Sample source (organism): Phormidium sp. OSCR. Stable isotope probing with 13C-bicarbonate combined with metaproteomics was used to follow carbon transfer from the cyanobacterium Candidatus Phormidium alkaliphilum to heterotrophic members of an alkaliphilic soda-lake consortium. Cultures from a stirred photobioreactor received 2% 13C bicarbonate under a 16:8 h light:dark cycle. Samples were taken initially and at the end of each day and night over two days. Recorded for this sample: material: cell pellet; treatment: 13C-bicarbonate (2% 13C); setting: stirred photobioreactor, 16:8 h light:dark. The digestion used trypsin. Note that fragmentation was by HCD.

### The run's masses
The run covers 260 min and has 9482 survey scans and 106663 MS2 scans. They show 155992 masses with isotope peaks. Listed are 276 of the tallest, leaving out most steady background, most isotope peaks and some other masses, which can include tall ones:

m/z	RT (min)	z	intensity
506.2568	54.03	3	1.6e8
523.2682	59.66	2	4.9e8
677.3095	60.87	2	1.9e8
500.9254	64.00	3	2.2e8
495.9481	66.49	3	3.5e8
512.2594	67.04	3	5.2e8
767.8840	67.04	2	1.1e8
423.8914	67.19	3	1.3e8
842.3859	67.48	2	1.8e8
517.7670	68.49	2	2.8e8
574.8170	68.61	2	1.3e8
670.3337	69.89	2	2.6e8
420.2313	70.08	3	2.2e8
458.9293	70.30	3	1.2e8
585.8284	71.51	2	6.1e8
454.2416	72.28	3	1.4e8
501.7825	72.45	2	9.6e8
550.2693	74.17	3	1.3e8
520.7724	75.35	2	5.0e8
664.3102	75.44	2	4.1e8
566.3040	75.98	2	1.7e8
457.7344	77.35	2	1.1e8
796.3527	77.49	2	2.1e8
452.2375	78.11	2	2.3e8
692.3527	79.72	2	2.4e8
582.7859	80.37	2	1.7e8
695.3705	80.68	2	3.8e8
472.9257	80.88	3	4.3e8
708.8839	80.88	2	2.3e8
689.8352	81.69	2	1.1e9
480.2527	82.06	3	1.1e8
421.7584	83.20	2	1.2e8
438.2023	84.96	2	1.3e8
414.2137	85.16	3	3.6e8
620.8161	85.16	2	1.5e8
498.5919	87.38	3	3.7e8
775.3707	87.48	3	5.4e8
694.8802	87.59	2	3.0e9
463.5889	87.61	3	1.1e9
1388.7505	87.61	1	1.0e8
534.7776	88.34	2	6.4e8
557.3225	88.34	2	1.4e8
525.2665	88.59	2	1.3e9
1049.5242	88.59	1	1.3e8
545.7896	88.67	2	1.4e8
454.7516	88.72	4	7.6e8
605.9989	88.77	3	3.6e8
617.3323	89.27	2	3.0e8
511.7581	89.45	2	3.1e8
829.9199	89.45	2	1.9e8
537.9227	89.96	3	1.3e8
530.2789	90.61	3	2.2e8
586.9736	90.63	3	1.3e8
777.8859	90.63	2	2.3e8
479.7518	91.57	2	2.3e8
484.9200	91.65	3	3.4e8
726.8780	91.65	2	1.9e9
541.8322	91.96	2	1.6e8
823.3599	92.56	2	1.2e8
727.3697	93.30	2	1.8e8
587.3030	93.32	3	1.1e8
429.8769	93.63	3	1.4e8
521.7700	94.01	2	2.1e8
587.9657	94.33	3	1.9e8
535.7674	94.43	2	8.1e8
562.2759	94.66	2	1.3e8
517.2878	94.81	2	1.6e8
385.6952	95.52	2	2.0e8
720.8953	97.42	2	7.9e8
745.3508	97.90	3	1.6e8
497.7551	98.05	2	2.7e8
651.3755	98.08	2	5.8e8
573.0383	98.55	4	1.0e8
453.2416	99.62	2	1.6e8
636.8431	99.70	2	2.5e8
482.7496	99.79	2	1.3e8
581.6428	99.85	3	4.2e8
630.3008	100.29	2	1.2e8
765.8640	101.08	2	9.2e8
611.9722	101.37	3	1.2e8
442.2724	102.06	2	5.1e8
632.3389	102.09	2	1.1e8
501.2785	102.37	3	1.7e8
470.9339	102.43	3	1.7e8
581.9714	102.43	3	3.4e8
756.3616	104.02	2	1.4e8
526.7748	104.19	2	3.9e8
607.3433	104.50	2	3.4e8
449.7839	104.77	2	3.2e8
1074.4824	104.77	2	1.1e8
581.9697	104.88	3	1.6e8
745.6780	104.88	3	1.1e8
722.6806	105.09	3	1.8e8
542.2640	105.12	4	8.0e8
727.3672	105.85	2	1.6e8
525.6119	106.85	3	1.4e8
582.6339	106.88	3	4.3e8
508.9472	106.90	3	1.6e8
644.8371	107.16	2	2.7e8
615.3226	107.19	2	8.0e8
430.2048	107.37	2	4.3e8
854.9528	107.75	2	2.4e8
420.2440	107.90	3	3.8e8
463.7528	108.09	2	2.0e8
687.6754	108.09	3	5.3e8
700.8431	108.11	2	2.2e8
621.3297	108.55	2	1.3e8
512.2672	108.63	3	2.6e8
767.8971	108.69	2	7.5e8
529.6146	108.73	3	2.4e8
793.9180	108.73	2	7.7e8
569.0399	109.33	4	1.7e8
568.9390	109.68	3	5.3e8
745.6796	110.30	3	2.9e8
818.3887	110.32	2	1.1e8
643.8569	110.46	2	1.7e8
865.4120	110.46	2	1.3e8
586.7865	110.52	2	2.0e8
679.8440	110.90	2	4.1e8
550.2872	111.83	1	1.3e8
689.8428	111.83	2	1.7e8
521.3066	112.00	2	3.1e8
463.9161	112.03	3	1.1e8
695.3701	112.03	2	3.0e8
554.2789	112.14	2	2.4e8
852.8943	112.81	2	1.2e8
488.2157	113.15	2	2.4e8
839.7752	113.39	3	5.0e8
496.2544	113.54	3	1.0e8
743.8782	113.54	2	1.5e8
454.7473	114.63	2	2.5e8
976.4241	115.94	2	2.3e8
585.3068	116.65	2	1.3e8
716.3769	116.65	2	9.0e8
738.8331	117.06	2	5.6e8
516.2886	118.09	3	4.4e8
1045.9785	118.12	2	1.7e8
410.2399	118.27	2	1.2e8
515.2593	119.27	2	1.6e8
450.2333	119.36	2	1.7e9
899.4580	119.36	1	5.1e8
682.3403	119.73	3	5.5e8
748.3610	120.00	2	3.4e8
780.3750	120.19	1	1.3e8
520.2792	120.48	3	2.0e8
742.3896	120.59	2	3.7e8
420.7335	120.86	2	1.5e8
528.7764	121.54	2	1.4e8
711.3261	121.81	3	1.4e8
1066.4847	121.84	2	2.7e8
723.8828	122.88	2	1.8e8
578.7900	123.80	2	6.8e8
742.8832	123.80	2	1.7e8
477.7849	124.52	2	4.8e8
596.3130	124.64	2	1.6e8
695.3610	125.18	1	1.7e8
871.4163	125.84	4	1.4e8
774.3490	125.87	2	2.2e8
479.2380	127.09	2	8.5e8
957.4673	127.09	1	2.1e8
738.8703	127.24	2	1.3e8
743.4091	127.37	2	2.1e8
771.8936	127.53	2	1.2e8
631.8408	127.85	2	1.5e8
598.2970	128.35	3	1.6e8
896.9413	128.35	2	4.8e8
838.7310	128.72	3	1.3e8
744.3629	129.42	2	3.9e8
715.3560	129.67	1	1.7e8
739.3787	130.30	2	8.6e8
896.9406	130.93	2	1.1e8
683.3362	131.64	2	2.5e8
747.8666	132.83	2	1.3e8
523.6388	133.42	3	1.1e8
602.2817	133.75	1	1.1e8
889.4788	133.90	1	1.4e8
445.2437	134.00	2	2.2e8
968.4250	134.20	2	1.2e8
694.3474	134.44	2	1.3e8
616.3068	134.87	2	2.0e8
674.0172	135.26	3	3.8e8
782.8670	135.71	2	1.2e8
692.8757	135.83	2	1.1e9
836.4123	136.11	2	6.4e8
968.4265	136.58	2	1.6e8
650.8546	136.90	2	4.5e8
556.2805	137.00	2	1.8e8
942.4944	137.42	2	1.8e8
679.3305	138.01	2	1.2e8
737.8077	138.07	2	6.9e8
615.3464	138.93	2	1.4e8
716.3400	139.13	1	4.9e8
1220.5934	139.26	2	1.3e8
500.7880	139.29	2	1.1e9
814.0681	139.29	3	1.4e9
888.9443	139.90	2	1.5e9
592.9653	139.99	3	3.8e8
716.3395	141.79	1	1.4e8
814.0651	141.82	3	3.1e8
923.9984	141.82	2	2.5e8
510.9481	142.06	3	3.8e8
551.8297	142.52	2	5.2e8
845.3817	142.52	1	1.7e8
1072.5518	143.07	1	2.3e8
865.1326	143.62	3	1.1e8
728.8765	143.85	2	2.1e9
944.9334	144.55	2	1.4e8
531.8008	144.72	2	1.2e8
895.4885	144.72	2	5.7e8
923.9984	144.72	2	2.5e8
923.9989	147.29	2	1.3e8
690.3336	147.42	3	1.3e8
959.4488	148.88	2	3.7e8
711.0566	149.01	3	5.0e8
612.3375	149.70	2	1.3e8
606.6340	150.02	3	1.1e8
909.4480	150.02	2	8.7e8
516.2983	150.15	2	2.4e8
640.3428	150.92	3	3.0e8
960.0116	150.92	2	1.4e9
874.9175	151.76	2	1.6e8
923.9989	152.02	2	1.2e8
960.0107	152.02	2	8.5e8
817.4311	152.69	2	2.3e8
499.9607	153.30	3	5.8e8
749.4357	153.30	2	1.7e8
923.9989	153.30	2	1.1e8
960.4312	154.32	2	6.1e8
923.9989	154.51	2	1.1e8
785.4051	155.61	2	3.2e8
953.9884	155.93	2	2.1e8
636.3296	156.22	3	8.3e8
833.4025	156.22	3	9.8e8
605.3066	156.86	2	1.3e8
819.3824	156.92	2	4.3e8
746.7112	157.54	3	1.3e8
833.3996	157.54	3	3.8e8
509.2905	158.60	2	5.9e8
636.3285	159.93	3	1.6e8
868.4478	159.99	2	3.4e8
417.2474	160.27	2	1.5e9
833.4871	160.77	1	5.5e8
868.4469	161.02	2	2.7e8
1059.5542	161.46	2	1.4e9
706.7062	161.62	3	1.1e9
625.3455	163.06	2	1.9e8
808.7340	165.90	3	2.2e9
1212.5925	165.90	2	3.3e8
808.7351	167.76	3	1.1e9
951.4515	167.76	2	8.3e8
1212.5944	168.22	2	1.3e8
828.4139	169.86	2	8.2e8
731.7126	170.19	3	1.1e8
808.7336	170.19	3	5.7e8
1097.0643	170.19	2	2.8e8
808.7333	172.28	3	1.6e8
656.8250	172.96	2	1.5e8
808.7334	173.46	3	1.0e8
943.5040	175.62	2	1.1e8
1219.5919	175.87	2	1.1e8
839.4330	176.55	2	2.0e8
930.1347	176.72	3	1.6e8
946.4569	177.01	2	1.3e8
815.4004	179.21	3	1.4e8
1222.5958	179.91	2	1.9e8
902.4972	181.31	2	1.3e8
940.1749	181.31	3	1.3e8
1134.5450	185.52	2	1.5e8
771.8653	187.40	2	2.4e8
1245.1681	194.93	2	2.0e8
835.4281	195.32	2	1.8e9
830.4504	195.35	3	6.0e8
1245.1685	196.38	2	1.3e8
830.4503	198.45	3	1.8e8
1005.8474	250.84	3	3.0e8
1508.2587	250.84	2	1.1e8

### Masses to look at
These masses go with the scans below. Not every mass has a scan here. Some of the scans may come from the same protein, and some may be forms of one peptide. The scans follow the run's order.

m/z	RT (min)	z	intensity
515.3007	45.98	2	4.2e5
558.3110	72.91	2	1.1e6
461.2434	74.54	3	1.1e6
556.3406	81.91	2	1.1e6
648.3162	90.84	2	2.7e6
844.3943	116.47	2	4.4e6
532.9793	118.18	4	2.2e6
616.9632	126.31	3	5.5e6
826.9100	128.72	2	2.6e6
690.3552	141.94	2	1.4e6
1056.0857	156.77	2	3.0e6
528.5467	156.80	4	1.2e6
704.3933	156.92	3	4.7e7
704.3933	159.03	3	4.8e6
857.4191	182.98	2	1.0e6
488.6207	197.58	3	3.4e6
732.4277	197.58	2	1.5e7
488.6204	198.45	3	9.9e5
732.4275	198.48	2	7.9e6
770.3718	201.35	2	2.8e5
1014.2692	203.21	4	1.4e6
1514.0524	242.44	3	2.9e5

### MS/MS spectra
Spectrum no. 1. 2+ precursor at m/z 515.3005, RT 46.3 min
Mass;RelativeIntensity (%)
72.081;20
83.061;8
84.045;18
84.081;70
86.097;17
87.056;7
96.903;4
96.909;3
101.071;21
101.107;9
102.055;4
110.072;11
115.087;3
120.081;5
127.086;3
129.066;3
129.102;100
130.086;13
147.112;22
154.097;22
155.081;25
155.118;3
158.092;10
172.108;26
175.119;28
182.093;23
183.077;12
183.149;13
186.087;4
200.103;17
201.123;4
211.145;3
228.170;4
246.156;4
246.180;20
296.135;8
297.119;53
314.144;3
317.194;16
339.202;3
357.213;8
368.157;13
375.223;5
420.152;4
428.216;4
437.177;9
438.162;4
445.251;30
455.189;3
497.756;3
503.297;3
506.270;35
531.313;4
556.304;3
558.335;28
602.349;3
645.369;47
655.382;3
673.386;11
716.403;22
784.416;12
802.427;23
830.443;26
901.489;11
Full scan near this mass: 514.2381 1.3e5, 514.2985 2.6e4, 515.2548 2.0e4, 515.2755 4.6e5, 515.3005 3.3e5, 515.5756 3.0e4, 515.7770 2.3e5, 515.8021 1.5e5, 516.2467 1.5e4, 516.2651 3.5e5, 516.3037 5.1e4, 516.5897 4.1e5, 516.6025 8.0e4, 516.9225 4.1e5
Candidate sequences:
1. KVEAAGVEVK, 0.99
Assignments: [(129.102, "y1-H2O"), (84.081, "immonium K-NH3"), (802.427, "y8"), (147.112, "y1"), (246.180, "y2"), (72.081, "immonium V"), (84.045, "immonium E-H2O"), (130.086, "y1-NH3"), (784.416, "b8"), (673.386, "y7"), (901.489, "y9"), (101.107, "a1"), (357.213, "b3"), (375.223, "y3"), (228.170, "b2"), (531.313, "y5"), (102.055, "immonium E"), (602.349, "y6"), (655.382, "b7"), (339.202, "b3-H2O"), (211.145, "b2-NH3"), (556.304, "b6")]
Probable second peptide in the scan: QANASLQAAR, charge 2, m/z 515.28; its peaks: y1 175.119, b2 200.103, y2 246.156, b3 314.144, y3 317.194, y4 445.251, y5 558.335, y6 645.369, y7 716.403, y8 830.443

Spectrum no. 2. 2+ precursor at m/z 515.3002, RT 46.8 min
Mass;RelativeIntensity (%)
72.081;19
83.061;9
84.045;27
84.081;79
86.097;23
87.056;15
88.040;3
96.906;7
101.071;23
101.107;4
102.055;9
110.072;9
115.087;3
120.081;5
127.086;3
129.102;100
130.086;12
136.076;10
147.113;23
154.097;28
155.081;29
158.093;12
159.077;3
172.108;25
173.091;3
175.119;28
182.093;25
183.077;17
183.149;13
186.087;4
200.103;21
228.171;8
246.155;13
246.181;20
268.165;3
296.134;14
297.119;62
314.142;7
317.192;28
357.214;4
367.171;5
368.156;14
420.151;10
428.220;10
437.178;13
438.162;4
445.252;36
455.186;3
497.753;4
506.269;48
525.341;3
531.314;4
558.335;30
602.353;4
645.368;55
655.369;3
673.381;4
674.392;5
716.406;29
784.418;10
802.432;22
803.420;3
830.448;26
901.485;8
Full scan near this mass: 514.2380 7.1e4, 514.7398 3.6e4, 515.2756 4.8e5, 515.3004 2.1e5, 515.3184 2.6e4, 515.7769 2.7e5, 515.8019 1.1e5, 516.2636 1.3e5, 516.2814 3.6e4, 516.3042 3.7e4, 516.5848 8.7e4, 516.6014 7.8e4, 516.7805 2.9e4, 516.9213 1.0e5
The same precursor as scan 1. Recurring here: scan 1's b7, b8, y1, y2, y5, y6, y7 and y8.
Candidate sequences:
1. KVEAAGVEVK, 0.90
Assignments: [(129.102, "y1-H2O"), (84.081, "immonium K-NH3"), (84.045, "immonium E-H2O"), (147.113, "y1"), (802.432, "y8"), (246.181, "y2"), (72.081, "immonium V"), (130.086, "y1-NH3"), (784.418, "b8"), (102.055, "immonium E"), (228.171, "b2"), (602.353, "y6"), (101.107, "a1"), (531.314, "y5"), (673.381, "y7"), (357.214, "b3"), (655.369, "b7")]
Probable second peptide in the scan: QANASLQAAR, charge 2, m/z 515.28; its peaks: y1 175.119, b2 200.103, y2 246.155, y3 317.192, y4 445.252, y5 558.335, y6 645.368, y7 716.406, y8 830.448, y9 901.485

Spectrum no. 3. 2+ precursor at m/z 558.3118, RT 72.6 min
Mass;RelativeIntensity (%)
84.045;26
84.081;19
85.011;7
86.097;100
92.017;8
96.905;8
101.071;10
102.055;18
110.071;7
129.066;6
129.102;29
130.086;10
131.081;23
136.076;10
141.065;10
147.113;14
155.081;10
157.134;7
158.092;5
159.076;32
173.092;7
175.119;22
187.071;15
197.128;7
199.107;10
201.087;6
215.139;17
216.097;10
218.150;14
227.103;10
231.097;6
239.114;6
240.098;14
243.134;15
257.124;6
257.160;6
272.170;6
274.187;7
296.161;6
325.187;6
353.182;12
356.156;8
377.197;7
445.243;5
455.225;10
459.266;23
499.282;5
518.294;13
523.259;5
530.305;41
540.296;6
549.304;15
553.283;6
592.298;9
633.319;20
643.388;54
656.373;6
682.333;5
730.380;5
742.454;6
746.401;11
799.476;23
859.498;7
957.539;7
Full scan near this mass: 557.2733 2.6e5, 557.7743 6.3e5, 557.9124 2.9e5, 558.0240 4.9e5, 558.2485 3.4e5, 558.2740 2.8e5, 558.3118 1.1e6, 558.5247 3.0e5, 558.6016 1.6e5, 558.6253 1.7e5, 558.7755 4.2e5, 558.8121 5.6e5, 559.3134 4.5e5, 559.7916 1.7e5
Candidate sequences:
1. SAGTGVIAGGAVR, 0.99
Assignments: [(86.097, "immonium L/I"), (643.388, "y7"), (530.305, "y6"), (159.076, "b2"), (131.081, "a2"), (459.266, "y5"), (799.476, "y9"), (175.119, "y1"), (549.304, "precursor-H2O^2"), (216.097, "b3"), (455.225, "b6-H2O"), (101.071, "internal-AG-CO"), (141.065, "b2-H2O"), (356.156, "b5-H2O"), (274.187, "y2"), (957.539, "y11"), (742.454, "y8"), (129.066, "internal-AG"), (257.160, "y2-NH3"), (257.124, "internal-AGGA"), (158.092, "y1-NH3")]

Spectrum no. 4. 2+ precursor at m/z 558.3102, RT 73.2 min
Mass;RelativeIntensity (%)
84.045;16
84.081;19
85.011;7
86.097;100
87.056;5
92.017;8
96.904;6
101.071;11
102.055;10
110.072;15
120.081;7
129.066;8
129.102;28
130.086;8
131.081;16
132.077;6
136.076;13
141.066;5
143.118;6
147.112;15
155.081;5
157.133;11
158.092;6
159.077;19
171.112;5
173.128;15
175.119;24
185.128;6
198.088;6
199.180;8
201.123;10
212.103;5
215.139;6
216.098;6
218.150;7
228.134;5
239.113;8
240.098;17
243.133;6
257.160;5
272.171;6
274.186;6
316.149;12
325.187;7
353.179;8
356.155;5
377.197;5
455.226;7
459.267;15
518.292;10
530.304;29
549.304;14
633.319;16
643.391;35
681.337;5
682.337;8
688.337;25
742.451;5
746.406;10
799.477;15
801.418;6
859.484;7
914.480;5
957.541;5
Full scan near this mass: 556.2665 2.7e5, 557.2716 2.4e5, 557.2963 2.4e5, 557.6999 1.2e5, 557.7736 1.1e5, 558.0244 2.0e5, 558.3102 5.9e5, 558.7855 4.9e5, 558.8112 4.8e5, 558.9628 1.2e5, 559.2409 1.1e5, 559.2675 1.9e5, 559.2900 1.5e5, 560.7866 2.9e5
Same precursor as scan 3. The peaks in common include scan 3's y1, y2, y5, y6, y7, y8, y9 and y11.
Candidate sequences:
1. SAGTGVIAGGAVR, 0.99
Assignments: [(86.097, "immonium L/I"), (643.391, "y7"), (530.304, "y6"), (175.119, "y1"), (159.077, "b2"), (131.081, "a2"), (799.477, "y9"), (459.267, "y5"), (549.304, "precursor-H2O^2"), (101.071, "internal-AG-CO"), (157.133, "internal-IA-CO"), (129.066, "internal-AG"), (455.226, "b6-H2O"), (158.092, "y1-NH3"), (274.186, "y2"), (216.098, "b3"), (185.128, "internal-IA"), (143.118, "internal-AV-CO"), (198.088, "b3-H2O"), (742.451, "y8"), (171.112, "internal-AV"), (141.066, "b2-H2O"), (957.541, "y11"), (228.134, "internal-GAV"), (257.160, "y2-NH3"), (356.155, "b5-H2O")]

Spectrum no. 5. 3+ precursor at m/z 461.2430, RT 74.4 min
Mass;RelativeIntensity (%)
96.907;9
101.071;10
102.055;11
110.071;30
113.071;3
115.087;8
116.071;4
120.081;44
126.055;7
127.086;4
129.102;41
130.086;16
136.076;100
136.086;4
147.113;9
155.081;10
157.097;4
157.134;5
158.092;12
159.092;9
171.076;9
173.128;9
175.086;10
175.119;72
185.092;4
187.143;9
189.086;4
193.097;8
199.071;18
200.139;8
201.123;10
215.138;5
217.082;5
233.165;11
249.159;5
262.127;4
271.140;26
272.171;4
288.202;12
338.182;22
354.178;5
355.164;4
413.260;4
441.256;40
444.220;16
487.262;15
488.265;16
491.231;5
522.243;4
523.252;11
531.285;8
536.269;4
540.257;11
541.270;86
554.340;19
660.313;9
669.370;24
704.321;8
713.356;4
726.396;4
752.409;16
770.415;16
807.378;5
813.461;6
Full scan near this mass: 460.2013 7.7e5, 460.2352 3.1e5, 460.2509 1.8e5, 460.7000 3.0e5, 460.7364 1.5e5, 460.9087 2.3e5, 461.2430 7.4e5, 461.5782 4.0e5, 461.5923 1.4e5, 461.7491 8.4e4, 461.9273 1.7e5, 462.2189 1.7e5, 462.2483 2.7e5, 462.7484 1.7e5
Candidate sequences:
1. RGNLLDTAPGPDR, 0.99
Assignments: [(541.270, "y5"), (175.119, "y1"), (441.256, "b4"), (271.140, "y5^2"), (669.370, "b6"), (554.340, "b5"), (444.220, "y4"), (752.409, "b7-H2O"), (770.415, "b7"), (158.092, "y1-NH3"), (713.356, "y7"), (413.260, "a4")]

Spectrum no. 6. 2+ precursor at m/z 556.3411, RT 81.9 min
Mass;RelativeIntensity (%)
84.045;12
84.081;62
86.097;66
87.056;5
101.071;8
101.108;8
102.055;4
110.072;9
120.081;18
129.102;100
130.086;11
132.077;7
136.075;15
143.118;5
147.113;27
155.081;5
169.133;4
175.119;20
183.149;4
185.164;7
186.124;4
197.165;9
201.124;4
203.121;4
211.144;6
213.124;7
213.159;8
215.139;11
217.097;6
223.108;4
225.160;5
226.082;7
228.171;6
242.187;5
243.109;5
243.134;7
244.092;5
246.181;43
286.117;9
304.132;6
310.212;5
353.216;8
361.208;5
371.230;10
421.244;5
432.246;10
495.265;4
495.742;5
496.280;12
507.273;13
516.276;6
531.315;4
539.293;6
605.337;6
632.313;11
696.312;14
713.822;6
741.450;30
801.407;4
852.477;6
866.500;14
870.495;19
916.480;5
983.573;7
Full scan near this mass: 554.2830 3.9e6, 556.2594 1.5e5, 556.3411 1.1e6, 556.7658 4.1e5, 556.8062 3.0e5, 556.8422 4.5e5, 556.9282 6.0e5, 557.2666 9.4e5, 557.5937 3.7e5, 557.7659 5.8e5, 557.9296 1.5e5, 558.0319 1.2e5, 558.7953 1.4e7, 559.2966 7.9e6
Candidate sequences:
1. KIEPLVADVK, 0.99
Assignments: [(129.102, "y1-H2O"), (86.097, "immonium L/I"), (84.081, "immonium K-NH3"), (246.181, "y2"), (741.450, "y7"), (147.113, "y1"), (870.495, "y8"), (866.500, "b8"), (84.045, "immonium E-H2O"), (496.280, "internal-PLVAD"), (130.086, "y1-NH3"), (371.230, "b3"), (432.246, "y4"), (353.216, "b3-H2O"), (101.108, "a1"), (983.573, "y9"), (852.477, "y8-H2O"), (228.171, "y2-H2O"), (310.212, "internal-PLV"), (361.208, "y3"), (225.160, "b2-NH3"), (242.187, "b2"), (102.055, "immonium E"), (531.315, "y5")]

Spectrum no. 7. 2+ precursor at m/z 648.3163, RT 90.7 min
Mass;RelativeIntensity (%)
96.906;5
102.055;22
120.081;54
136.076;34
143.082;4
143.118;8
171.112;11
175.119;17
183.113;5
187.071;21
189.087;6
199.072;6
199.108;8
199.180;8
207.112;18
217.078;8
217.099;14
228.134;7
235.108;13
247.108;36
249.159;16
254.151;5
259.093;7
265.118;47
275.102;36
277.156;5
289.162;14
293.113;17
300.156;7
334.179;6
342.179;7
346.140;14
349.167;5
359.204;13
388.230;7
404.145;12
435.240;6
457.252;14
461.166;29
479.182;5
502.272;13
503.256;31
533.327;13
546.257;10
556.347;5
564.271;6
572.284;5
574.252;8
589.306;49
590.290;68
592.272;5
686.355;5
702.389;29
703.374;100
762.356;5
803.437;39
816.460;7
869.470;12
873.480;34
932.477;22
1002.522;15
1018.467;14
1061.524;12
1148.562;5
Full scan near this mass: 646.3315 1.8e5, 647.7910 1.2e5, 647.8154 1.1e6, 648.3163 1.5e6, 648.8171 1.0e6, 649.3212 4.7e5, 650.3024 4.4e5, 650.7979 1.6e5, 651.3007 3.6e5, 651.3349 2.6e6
Candidate sequences:
1. FSEETLSNVGGR, 0.99
Assignments: [(120.081, "immonium F"), (589.306, "y6"), (803.437, "y8"), (702.389, "y7"), (932.477, "y9"), (102.055, "immonium E"), (207.112, "a2"), (175.119, "y1"), (217.099, "b2-H2O"), (346.140, "b3-H2O"), (289.162, "y3"), (502.272, "y5"), (235.108, "b2"), (1061.524, "y10"), (388.230, "y4"), (572.284, "y6-NH3"), (1148.562, "y11")]
Probable second peptide in the scan: EYEGIISGSPSR, charge 2, m/z 647.82; its peaks: b2 293.113, y3 359.204, y5 503.256, y6 590.290, y7 703.374, y8 816.460, y9 873.480, y10 1002.522

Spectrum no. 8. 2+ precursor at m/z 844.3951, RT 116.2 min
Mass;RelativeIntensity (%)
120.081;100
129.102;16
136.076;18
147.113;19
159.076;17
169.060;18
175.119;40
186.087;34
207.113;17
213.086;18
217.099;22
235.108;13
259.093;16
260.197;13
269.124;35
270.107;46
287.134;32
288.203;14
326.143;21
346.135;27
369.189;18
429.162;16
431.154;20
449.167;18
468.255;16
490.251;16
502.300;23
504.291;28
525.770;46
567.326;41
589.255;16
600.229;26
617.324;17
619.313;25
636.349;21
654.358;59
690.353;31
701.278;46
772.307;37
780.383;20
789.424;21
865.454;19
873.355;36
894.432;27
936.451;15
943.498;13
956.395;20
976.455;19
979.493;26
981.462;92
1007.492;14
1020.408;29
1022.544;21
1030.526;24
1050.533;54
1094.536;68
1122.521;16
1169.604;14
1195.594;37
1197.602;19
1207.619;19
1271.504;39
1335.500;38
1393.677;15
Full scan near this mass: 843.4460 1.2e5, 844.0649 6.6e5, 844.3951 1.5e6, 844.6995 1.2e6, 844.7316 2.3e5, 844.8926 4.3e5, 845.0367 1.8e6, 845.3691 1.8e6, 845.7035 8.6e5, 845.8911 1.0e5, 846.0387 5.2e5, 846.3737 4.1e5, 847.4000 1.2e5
Candidate sequences:
1. FSEETLSNYDNQLK, 0.99
Assignments: [(120.081, "immonium F"), (981.462, "y8"), (1094.536, "y9"), (1195.594, "y10"), (894.432, "y7"), (346.135, "b3-H2O"), (502.300, "y4"), (217.099, "b2-H2O"), (780.383, "y6"), (147.113, "y1"), (136.076, "immonium Y"), (617.324, "y5"), (207.113, "a2"), (129.102, "y1-H2O"), (235.108, "b2"), (260.197, "y2")]

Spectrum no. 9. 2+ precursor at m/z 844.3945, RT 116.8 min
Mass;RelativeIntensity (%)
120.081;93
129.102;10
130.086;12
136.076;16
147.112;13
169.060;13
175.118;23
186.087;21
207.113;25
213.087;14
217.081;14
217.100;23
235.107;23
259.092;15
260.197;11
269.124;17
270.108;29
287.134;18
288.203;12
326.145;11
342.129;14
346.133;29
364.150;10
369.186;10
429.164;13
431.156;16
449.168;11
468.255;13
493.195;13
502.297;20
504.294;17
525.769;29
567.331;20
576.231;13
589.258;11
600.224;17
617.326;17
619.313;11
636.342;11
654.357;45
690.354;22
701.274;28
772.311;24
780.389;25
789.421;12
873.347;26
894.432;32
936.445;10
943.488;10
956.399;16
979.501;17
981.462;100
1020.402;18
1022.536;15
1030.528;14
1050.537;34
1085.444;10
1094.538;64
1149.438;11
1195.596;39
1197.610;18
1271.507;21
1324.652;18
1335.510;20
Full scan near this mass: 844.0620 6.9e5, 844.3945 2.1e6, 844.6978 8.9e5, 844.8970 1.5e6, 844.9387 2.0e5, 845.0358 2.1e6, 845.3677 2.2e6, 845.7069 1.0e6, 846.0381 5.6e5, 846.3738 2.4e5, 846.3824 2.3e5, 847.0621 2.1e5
The same precursor as scan 8. Shared peaks include that scan's y2, y4, y5, y6, y7, y8, y9 and y10.
Candidate sequences:
1. FSEETLSNYDNQLK, 0.99
Assignments: [(981.462, "y8"), (120.081, "immonium F"), (1094.538, "y9"), (1195.596, "y10"), (894.432, "y7"), (780.389, "y6"), (207.113, "a2"), (235.107, "b2"), (217.100, "b2-H2O"), (502.297, "y4"), (617.326, "y5"), (136.076, "immonium Y"), (259.092, "internal-EE"), (217.081, "internal-SE"), (147.112, "y1"), (493.195, "b4"), (576.231, "b5-H2O"), (130.086, "y1-NH3"), (260.197, "y2"), (364.150, "b3"), (129.102, "y1-H2O")]

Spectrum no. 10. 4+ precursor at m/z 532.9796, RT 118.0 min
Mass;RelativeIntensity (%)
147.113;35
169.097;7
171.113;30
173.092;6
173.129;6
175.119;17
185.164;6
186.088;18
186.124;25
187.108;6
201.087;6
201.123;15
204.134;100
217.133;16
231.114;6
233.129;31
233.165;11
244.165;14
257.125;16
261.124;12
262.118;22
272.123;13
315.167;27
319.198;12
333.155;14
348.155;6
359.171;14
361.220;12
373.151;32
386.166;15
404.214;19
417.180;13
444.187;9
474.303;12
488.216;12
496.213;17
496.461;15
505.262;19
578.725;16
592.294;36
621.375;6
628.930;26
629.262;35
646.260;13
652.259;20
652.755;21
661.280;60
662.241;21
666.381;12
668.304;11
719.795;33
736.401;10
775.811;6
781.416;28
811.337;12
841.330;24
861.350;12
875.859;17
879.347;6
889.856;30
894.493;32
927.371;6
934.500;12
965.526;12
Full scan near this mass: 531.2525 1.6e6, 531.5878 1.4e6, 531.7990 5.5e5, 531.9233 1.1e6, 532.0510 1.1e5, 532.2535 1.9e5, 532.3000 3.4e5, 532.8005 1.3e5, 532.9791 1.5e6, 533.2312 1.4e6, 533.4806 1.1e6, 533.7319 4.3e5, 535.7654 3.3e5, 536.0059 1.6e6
Candidate sequences: unassigned

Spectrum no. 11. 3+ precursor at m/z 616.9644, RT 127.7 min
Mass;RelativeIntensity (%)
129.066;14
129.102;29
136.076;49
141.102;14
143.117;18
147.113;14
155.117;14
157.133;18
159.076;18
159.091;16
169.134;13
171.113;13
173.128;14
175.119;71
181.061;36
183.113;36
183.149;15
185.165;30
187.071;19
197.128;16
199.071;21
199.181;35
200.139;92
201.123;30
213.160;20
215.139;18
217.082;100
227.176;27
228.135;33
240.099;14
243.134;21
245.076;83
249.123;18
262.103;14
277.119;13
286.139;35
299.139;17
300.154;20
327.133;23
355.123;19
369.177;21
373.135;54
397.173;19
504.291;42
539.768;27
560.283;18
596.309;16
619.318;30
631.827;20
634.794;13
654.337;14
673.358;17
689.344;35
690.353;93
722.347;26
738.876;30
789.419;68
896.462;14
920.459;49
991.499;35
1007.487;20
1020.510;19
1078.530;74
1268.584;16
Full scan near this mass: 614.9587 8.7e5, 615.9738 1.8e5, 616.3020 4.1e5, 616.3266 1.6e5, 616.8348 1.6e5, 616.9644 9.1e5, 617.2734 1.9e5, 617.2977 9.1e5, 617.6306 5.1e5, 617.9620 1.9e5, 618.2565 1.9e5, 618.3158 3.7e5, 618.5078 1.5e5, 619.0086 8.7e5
Candidate sequences: no confident match

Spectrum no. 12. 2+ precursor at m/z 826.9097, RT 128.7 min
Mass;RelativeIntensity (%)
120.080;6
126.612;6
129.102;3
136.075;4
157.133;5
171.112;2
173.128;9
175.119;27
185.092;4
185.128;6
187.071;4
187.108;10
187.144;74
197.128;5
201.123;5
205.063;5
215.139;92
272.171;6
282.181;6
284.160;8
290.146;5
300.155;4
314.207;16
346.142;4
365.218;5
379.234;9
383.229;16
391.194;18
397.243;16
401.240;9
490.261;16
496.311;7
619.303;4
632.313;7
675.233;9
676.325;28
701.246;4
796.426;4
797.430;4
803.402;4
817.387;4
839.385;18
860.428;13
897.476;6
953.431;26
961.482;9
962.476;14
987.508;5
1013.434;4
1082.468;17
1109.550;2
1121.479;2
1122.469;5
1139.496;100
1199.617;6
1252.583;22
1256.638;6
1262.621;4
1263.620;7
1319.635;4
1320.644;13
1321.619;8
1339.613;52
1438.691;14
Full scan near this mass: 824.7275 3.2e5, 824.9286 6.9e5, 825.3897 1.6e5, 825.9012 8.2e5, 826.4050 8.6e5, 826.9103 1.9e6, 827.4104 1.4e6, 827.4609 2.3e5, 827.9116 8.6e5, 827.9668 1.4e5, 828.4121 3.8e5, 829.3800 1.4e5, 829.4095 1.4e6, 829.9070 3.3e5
Candidate sequences:
1. TLVSLGENYGEVTDR, 0.99
Assignments: [(1139.496, "y10"), (215.139, "b2"), (187.144, "a2"), (1339.613, "y12"), (676.325, "y6"), (175.119, "y1"), (953.431, "y8"), (1252.583, "y11"), (391.194, "y3"), (839.385, "y7"), (1082.468, "y9"), (314.207, "b3"), (383.229, "b4-H2O"), (490.261, "y4"), (1438.691, "y13"), (187.108, "internal-VS"), (401.240, "b4"), (173.128, "internal-SL-CO"), (496.311, "b5-H2O"), (1122.469, "y10-NH3"), (197.128, "b2-H2O"), (201.123, "internal-SL"), (290.146, "y2"), (1262.621, "b12"), (136.075, "immonium Y"), (796.426, "b8-H2O"), (619.303, "y5"), (187.071, "internal-GE"), (300.155, "internal-LGE"), (1121.479, "y10-H2O"), (171.112, "internal-LG")]

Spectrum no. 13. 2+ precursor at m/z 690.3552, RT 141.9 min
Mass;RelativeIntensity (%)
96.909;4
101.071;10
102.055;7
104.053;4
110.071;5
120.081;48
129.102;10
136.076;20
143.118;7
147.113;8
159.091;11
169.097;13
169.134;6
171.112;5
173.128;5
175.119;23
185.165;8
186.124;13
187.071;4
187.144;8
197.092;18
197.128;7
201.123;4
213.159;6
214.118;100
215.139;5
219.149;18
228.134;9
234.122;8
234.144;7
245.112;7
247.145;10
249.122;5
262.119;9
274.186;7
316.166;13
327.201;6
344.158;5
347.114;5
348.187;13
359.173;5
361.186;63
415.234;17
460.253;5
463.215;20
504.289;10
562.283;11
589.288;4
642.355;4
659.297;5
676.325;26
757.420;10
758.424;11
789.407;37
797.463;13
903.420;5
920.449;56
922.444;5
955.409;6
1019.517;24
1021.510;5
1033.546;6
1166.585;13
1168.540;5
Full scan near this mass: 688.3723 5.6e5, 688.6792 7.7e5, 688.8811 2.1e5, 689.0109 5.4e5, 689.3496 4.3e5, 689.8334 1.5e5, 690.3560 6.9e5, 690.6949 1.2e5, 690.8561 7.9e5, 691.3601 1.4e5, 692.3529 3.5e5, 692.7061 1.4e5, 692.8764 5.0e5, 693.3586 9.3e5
Candidate sequences:
1. VNFVMLNVDNSK, 0.99
Assignments: [(214.118, "b2"), (361.186, "b3"), (920.449, "y8"), (120.081, "immonium F"), (789.407, "y7"), (676.325, "y6"), (1019.517, "y9"), (463.215, "y4"), (219.149, "internal-FV-CO"), (197.092, "b2-NH3"), (186.124, "a2"), (348.187, "y3"), (1166.585, "y10"), (562.283, "y5"), (247.145, "internal-FV"), (129.102, "y1-H2O"), (262.119, "internal-NF"), (228.134, "internal-LN"), (234.122, "internal-NF-CO"), (147.113, "y1"), (234.144, "y2"), (327.201, "internal-LNV"), (460.253, "b4"), (903.420, "y8-NH3"), (344.158, "b3-NH3"), (659.297, "y6-NH3"), (359.173, "internal-MLN"), (104.053, "immonium M")]

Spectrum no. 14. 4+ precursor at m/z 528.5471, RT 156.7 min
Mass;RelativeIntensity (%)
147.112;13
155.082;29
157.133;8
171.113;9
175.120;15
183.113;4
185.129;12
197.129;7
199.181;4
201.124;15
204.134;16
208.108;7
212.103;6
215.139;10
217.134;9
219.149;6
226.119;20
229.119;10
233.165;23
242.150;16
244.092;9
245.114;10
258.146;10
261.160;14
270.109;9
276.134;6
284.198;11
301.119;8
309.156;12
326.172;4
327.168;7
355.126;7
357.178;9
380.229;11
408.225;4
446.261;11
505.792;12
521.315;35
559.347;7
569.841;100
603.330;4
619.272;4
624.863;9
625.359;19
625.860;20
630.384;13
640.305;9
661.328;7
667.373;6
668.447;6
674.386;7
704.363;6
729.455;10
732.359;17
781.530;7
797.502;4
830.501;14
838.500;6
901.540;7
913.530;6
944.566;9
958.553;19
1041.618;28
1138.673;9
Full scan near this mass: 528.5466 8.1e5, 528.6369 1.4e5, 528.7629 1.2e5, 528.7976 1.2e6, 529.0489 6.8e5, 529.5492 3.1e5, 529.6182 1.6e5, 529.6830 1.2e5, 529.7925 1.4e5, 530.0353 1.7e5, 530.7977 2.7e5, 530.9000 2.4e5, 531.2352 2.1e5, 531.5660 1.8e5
Candidate sequences:
1. LFVEDGALQPPFQRPIVGK, 0.99
Assignments: [(569.841, "y10^2"), (521.315, "y9^2"), (1041.618, "y9"), (233.165, "a2"), (625.860, "y11-NH3^2+i"), (625.359, "y11-NH3^2"), (732.359, "b7"), (242.150, "internal-GAL"), (204.134, "y2"), (261.160, "b2"), (147.112, "y1"), (380.229, "y10^3"), (944.566, "y8"), (1138.673, "y10"), (244.092, "internal-DGA"), (357.178, "internal-DGAL"), (661.328, "b6"), (704.363, "a7"), (797.502, "y7")]

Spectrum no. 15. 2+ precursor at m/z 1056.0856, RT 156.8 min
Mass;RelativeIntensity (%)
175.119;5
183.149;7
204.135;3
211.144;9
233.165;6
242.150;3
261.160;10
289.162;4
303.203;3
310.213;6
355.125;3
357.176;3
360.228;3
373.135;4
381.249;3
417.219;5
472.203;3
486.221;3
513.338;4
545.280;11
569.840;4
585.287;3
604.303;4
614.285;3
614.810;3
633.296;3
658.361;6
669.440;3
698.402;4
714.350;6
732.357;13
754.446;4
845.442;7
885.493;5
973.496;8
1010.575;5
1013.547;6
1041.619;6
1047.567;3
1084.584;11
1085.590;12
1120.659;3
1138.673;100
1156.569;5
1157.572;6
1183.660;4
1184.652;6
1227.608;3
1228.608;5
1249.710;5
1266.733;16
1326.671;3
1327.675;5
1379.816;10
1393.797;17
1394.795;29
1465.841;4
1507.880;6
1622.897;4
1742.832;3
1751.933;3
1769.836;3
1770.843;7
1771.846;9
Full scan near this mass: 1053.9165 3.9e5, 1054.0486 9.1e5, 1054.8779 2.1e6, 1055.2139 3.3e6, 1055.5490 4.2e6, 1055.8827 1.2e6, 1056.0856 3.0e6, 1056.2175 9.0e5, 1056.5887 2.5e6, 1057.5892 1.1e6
The same neutral mass as scan 14, in a different charge state and at about the same time. The peaks in common include that scan's b2, b7, y2, y9, y10 and y10^2.
Candidate sequences:
1. LFVEDGALQPPFQRPIVGK, 0.99
Assignments: [(1138.673, "y10"), (1266.733, "y11"), (732.357, "b7"), (261.160, "b2"), (1379.816, "y12"), (211.144, "internal-PI"), (973.496, "b9"), (845.442, "b8"), (183.149, "internal-PI-CO"), (233.165, "a2"), (1041.619, "y9"), (1507.880, "y14"), (310.213, "internal-PIV"), (714.350, "b7-H2O"), (1249.710, "y11-NH3"), (754.446, "y14^2"), (513.338, "y5"), (604.303, "b5"), (373.135, "internal-EDGA"), (1622.897, "y15"), (569.840, "y10^2"), (242.150, "internal-LQ"), (360.228, "b3"), (1751.933, "y16"), (303.203, "y3"), (669.440, "y6"), (1047.567, "precursor-NH3^2"), (204.135, "y2"), (357.176, "internal-DGAL")]

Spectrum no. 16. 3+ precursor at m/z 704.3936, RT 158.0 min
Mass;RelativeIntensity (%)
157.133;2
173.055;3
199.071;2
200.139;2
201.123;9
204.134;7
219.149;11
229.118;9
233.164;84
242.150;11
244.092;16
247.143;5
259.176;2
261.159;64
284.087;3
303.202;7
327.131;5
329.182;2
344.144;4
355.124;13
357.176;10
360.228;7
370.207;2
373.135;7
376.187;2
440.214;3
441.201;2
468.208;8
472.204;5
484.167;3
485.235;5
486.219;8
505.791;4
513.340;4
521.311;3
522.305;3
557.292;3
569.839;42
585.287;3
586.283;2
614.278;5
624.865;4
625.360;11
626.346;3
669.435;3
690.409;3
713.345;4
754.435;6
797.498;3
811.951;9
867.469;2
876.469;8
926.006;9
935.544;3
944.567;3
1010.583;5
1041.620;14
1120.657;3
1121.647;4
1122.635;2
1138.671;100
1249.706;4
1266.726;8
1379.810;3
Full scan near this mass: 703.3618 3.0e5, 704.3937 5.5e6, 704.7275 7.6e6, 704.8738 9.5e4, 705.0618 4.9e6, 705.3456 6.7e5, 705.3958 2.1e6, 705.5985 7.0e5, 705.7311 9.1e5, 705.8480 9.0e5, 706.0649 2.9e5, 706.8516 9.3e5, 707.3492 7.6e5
Same neutral mass as scan 14, in a different charge state. Shared peaks include scan 14's b2, y2, y7, y8, y9, y9^2, y10 and y10^2.
Candidate sequences:
1. LFVEDGALQPPFQRPIVGK, 0.99
Assignments: [(1138.671, "y10"), (233.164, "a2"), (261.159, "b2"), (569.839, "y10^2"), (244.092, "internal-DGA"), (1041.620, "y9"), (242.150, "internal-LQ"), (219.149, "internal-FV-CO"), (625.360, "y11-NH3^2"), (357.176, "internal-DGAL"), (229.118, "internal-VE"), (201.123, "internal-VE-CO"), (926.006, "y17^2"), (811.951, "y15^2"), (876.469, "y16^2"), (1266.726, "y11"), (360.228, "b3"), (373.135, "internal-EDGA"), (204.134, "y2"), (303.202, "y3"), (754.435, "y14^2"), (247.143, "internal-FV"), (513.340, "y5"), (1249.706, "y11-NH3"), (344.144, "internal-VED"), (1121.647, "y10-NH3"), (521.311, "y9^2"), (1379.810, "y12"), (173.055, "internal-DG"), (669.435, "y6"), (944.567, "y8"), (797.498, "y7"), (690.409, "y12^2"), (376.187, "internal-FVE"), (370.207, "internal-GALQ"), (867.469, "y16-H2O^2"), (586.283, "b5-H2O")]

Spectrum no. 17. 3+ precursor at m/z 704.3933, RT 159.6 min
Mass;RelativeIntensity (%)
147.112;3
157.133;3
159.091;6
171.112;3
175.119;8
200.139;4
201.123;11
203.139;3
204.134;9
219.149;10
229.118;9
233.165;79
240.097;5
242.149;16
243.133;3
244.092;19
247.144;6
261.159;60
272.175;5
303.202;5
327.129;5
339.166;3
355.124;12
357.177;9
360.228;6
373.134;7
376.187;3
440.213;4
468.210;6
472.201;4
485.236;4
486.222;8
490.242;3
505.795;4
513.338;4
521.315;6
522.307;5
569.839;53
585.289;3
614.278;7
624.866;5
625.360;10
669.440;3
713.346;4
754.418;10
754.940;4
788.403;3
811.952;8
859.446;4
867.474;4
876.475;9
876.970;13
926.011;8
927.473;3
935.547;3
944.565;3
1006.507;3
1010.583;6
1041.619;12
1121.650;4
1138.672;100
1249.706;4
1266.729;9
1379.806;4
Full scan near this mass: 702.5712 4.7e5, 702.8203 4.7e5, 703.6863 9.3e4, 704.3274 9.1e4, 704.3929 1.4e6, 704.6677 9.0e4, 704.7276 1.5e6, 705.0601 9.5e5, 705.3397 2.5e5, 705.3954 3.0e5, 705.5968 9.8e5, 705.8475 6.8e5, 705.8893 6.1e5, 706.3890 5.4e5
The same precursor as scan 16, but 2 min later. Shared peaks include that scan's y9^2, y10, y10^2, y11, y12, y15^2, y16^2 and y17^2.
Candidate sequences:
1. LFVEDGALQPPFQRPIVGK, 0.99
Assignments: [(1138.672, "y10"), (233.165, "a2"), (261.159, "b2"), (569.839, "y10^2"), (244.092, "internal-DGA"), (242.149, "internal-LQ"), (876.970, "y16^2+i"), (1041.619, "y9"), (201.123, "internal-VE-CO"), (219.149, "internal-FV-CO"), (625.360, "y11-NH3^2"), (876.475, "y16^2"), (357.177, "internal-DGAL"), (1266.729, "y11"), (229.118, "internal-VE"), (204.134, "y2"), (926.011, "y17^2"), (811.952, "y15^2"), (373.134, "internal-EDGA"), (360.228, "b3"), (521.315, "y9^2"), (247.144, "internal-FV"), (303.202, "y3"), (1121.650, "y10-NH3"), (1249.706, "y11-NH3"), (867.474, "y16-H2O^2"), (1379.806, "y12"), (513.338, "y5"), (376.187, "internal-FVE"), (147.112, "y1"), (669.440, "y6"), (944.565, "y8")]

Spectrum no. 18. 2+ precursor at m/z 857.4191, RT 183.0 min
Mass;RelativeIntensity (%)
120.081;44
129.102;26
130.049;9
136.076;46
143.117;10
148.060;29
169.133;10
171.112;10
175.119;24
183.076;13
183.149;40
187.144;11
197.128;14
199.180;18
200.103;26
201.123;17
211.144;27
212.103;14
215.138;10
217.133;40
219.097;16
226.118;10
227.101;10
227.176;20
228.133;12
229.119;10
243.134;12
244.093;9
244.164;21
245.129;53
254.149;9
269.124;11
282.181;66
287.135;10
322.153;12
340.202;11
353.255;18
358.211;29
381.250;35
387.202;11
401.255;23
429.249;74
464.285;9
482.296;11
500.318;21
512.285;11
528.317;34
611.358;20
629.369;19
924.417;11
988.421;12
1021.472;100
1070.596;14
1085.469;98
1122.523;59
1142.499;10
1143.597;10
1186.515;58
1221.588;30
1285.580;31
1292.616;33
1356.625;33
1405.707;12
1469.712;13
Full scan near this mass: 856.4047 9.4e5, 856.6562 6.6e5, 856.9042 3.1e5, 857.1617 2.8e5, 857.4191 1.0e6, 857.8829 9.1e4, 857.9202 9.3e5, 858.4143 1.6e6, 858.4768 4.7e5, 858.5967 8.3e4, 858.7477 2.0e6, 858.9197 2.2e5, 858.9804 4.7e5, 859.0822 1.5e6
Candidate sequences:
1. FPIAVTPGGFFEEM(+15.99)R, 0.99
Assignments: [(1021.472, "y9-CH4SO"), (1085.469, "y9"), (429.249, "b4"), (282.181, "internal-PIA"), (1122.523, "y10-CH4SO"), (1186.515, "y10"), (245.129, "b2"), (120.081, "immonium F"), (217.133, "a2"), (381.250, "internal-PIAV"), (528.317, "b5"), (1356.625, "y12"), (1285.580, "y11"), (1221.588, "y11-CH4SO"), (358.211, "b3"), (175.119, "y1"), (401.255, "a4"), (611.358, "b6-H2O"), (629.369, "b6"), (212.103, "internal-PGG"), (1469.712, "y13"), (322.153, "y2"), (988.421, "y8"), (1405.707, "y13-CH4SO"), (340.202, "b3-H2O"), (482.296, "internal-PIAVT"), (924.417, "y8-CH4SO")]

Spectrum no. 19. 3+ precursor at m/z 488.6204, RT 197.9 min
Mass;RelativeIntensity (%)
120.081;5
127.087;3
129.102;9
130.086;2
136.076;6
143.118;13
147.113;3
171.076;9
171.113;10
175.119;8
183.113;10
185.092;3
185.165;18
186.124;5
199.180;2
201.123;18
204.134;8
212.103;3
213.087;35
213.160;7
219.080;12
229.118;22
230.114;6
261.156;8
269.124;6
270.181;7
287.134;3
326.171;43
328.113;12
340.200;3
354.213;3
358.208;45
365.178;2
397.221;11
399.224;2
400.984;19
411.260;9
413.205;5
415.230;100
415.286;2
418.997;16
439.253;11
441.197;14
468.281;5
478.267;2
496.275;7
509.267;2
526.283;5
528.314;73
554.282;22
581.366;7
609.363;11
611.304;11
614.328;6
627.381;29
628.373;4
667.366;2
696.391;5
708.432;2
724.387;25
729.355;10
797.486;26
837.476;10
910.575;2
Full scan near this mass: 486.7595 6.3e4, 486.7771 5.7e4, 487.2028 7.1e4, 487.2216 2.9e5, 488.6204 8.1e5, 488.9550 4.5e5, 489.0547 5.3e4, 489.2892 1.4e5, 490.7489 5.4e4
Candidate sequences:
1. IDPDLIGLVIGPGGK, 0.99
Assignments: [(415.230, "y5"), (528.314, "y6"), (358.208, "y4"), (326.171, "b3"), (213.087, "internal-DP"), (627.381, "y7"), (797.486, "y9"), (724.387, "b7"), (554.282, "b5"), (229.118, "b2"), (201.123, "a2"), (185.165, "internal-LV-CO"), (441.197, "b4"), (143.118, "internal-IG-CO"), (328.113, "internal-DPD"), (609.363, "y13-H2O^2"), (439.253, "internal-PDLI"), (837.476, "b8"), (171.113, "internal-IG"), (129.102, "y1-H2O"), (204.134, "y2"), (261.156, "y3"), (496.275, "internal-PDLIG"), (213.160, "internal-LV"), (270.181, "internal-GLV"), (269.124, "internal-GPGG"), (696.391, "a7"), (413.205, "a4"), (526.283, "a5"), (186.124, "y2-H2O"), (185.092, "internal-DP-CO"), (340.200, "y4-H2O"), (212.103, "internal-GPG"), (147.113, "y1"), (910.575, "y10"), (667.366, "b6"), (399.224, "internal-DLIG"), (130.086, "y1-NH3")]

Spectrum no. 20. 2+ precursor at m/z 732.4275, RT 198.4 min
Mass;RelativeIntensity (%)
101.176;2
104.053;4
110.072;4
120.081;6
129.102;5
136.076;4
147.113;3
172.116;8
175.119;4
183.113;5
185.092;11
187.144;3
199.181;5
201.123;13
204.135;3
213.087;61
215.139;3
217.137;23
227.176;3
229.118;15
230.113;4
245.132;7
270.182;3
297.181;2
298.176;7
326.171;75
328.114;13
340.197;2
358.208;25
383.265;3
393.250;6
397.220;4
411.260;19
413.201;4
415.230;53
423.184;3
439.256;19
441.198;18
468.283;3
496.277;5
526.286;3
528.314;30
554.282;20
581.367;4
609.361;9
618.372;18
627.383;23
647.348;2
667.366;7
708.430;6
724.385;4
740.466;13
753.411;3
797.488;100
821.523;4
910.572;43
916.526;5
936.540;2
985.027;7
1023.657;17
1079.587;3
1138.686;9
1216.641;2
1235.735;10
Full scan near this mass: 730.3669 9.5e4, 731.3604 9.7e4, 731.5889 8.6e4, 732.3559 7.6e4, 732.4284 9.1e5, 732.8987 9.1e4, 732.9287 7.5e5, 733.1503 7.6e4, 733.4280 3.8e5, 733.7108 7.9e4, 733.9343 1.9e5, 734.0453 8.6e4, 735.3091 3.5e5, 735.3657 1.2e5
Same neutral mass as scan 19, in a different charge state and at about the same time. Shared peaks include scan 19's y1, y2, y4, y5, y6, y7, y9 and y10.
Candidate sequences:
1. IDPDLIGLVIGPGGK, 0.99
Assignments: [(797.488, "y9"), (326.171, "b3"), (213.087, "internal-DP"), (415.230, "y5"), (910.572, "y10"), (528.314, "y6"), (358.208, "y4"), (627.383, "y7"), (554.282, "b5"), (439.256, "internal-PDLI"), (618.372, "y13^2"), (441.198, "b4"), (1023.657, "y11"), (229.118, "b2"), (328.114, "internal-DPD"), (740.466, "y8"), (201.123, "a2"), (185.092, "internal-DP-CO"), (1235.735, "y13"), (609.361, "y13-H2O^2"), (1138.686, "y12"), (298.176, "a3"), (667.366, "b6"), (496.277, "internal-PDLIG"), (129.102, "y1-H2O"), (199.181, "internal-LI-CO"), (413.201, "a4"), (724.385, "b7"), (227.176, "internal-LI"), (526.286, "a5"), (204.135, "y2"), (147.113, "y1"), (383.265, "internal-IGLV"), (270.182, "internal-GLV"), (423.184, "b4-H2O"), (340.197, "y4-H2O"), (936.540, "b9")]

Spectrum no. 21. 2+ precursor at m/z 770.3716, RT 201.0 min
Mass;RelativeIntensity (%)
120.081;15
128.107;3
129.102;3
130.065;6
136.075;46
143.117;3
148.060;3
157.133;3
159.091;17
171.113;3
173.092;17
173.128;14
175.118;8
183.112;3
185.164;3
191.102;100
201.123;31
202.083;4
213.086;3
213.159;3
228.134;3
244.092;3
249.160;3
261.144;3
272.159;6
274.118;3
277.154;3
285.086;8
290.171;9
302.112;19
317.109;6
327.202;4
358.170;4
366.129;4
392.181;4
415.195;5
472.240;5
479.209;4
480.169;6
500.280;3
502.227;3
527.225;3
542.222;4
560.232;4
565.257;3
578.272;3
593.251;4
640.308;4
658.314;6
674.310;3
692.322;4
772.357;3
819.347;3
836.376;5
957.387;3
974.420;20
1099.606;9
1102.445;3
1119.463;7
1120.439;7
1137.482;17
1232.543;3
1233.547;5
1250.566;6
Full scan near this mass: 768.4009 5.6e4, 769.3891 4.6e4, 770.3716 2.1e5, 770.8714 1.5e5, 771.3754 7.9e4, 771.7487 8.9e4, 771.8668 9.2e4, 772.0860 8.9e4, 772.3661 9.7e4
Candidate sequences:
1. WDLSGVNSDYIVTA, 0.99
Assignments: [(191.102, "y2"), (136.075, "immonium Y"), (201.123, "internal-LS"), (974.420, "b9"), (302.112, "b2"), (173.092, "y2-H2O"), (1137.482, "b10"), (159.091, "immonium W"), (173.128, "internal-LS-CO"), (290.171, "y3"), (1119.463, "b10-H2O"), (658.314, "b6"), (480.169, "internal-NSDY"), (317.109, "internal-NSD"), (272.159, "y3-H2O"), (1250.566, "b11"), (415.195, "b3"), (1233.547, "b11-NH3"), (202.083, "internal-NS"), (640.308, "b6-H2O"), (479.209, "internal-SDYI"), (358.170, "internal-SGVN"), (366.129, "internal-SDY"), (392.181, "internal-DYI"), (213.159, "internal-IV"), (277.154, "internal-YI"), (249.160, "internal-YI-CO"), (502.227, "b4"), (957.387, "b9-NH3"), (185.164, "internal-IV-CO"), (274.118, "a2"), (772.357, "b7"), (183.112, "internal-LS-H2O"), (1232.543, "b11-H2O")]

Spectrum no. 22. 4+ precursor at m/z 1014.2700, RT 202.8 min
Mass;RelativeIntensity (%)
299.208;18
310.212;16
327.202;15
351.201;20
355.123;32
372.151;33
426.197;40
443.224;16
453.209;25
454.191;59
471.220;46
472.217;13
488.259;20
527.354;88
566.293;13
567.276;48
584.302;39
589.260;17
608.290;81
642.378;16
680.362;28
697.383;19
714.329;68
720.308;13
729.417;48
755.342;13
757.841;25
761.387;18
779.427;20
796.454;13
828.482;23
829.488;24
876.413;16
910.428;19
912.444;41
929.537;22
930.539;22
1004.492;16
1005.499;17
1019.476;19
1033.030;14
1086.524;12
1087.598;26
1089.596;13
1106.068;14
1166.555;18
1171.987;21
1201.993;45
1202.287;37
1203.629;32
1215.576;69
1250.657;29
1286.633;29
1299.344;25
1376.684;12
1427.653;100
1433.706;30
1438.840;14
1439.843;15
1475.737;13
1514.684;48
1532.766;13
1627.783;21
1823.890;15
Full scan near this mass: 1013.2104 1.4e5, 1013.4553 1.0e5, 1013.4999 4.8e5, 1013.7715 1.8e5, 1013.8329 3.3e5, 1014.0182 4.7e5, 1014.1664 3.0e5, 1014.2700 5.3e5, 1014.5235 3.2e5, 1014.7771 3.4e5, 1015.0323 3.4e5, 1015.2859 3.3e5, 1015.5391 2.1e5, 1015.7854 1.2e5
Candidate sequences: none found

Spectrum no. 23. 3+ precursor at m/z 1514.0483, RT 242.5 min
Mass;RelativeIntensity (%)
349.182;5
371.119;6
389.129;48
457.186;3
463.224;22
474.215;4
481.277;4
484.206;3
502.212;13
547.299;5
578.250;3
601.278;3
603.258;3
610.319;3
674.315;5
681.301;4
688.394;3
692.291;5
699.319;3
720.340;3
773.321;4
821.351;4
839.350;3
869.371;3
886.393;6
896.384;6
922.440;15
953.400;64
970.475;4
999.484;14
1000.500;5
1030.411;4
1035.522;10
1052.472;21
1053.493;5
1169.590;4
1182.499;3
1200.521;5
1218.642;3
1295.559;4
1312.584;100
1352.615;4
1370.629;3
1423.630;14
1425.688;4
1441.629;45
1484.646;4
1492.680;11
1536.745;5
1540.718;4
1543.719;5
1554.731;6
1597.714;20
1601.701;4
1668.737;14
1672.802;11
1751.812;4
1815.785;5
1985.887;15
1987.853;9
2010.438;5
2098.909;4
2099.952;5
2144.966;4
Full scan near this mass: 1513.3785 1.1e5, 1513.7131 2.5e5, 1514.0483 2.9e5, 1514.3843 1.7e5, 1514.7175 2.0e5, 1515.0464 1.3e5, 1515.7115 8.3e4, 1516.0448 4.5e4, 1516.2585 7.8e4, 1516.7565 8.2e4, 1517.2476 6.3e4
Candidate sequences: unassigned

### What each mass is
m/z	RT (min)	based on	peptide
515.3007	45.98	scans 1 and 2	KVEAAGVEVK
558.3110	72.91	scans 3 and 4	SAGTGVIAGGAVR
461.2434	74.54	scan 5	RGNLLDTAPGPDR
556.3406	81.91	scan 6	KIEPLVADVK
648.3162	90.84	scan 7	FSEETLSNVGGR
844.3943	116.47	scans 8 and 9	FSEETLSNYDNQLK
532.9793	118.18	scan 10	unknown
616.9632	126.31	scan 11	unknown
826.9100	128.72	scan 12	TLVSLGENYGEVTDR
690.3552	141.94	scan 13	VNFVMLNVDNSK
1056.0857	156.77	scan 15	LFVEDGALQPPFQRPIVGK
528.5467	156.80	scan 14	LFVEDGALQPPFQRPIVGK
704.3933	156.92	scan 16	LFVEDGALQPPFQRPIVGK
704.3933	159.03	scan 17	LFVEDGALQPPFQRPIVGK
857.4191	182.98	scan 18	FPIAVTPGGFFEEM(+15.99)R
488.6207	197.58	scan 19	IDPDLIGLVIGPGGK
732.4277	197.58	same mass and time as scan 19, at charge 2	IDPDLIGLVIGPGGK
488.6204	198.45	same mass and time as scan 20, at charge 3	IDPDLIGLVIGPGGK
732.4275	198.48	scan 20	IDPDLIGLVIGPGGK
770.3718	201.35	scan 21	WDLSGVNSDYIVTA
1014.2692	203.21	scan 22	unknown
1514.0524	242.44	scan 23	unknown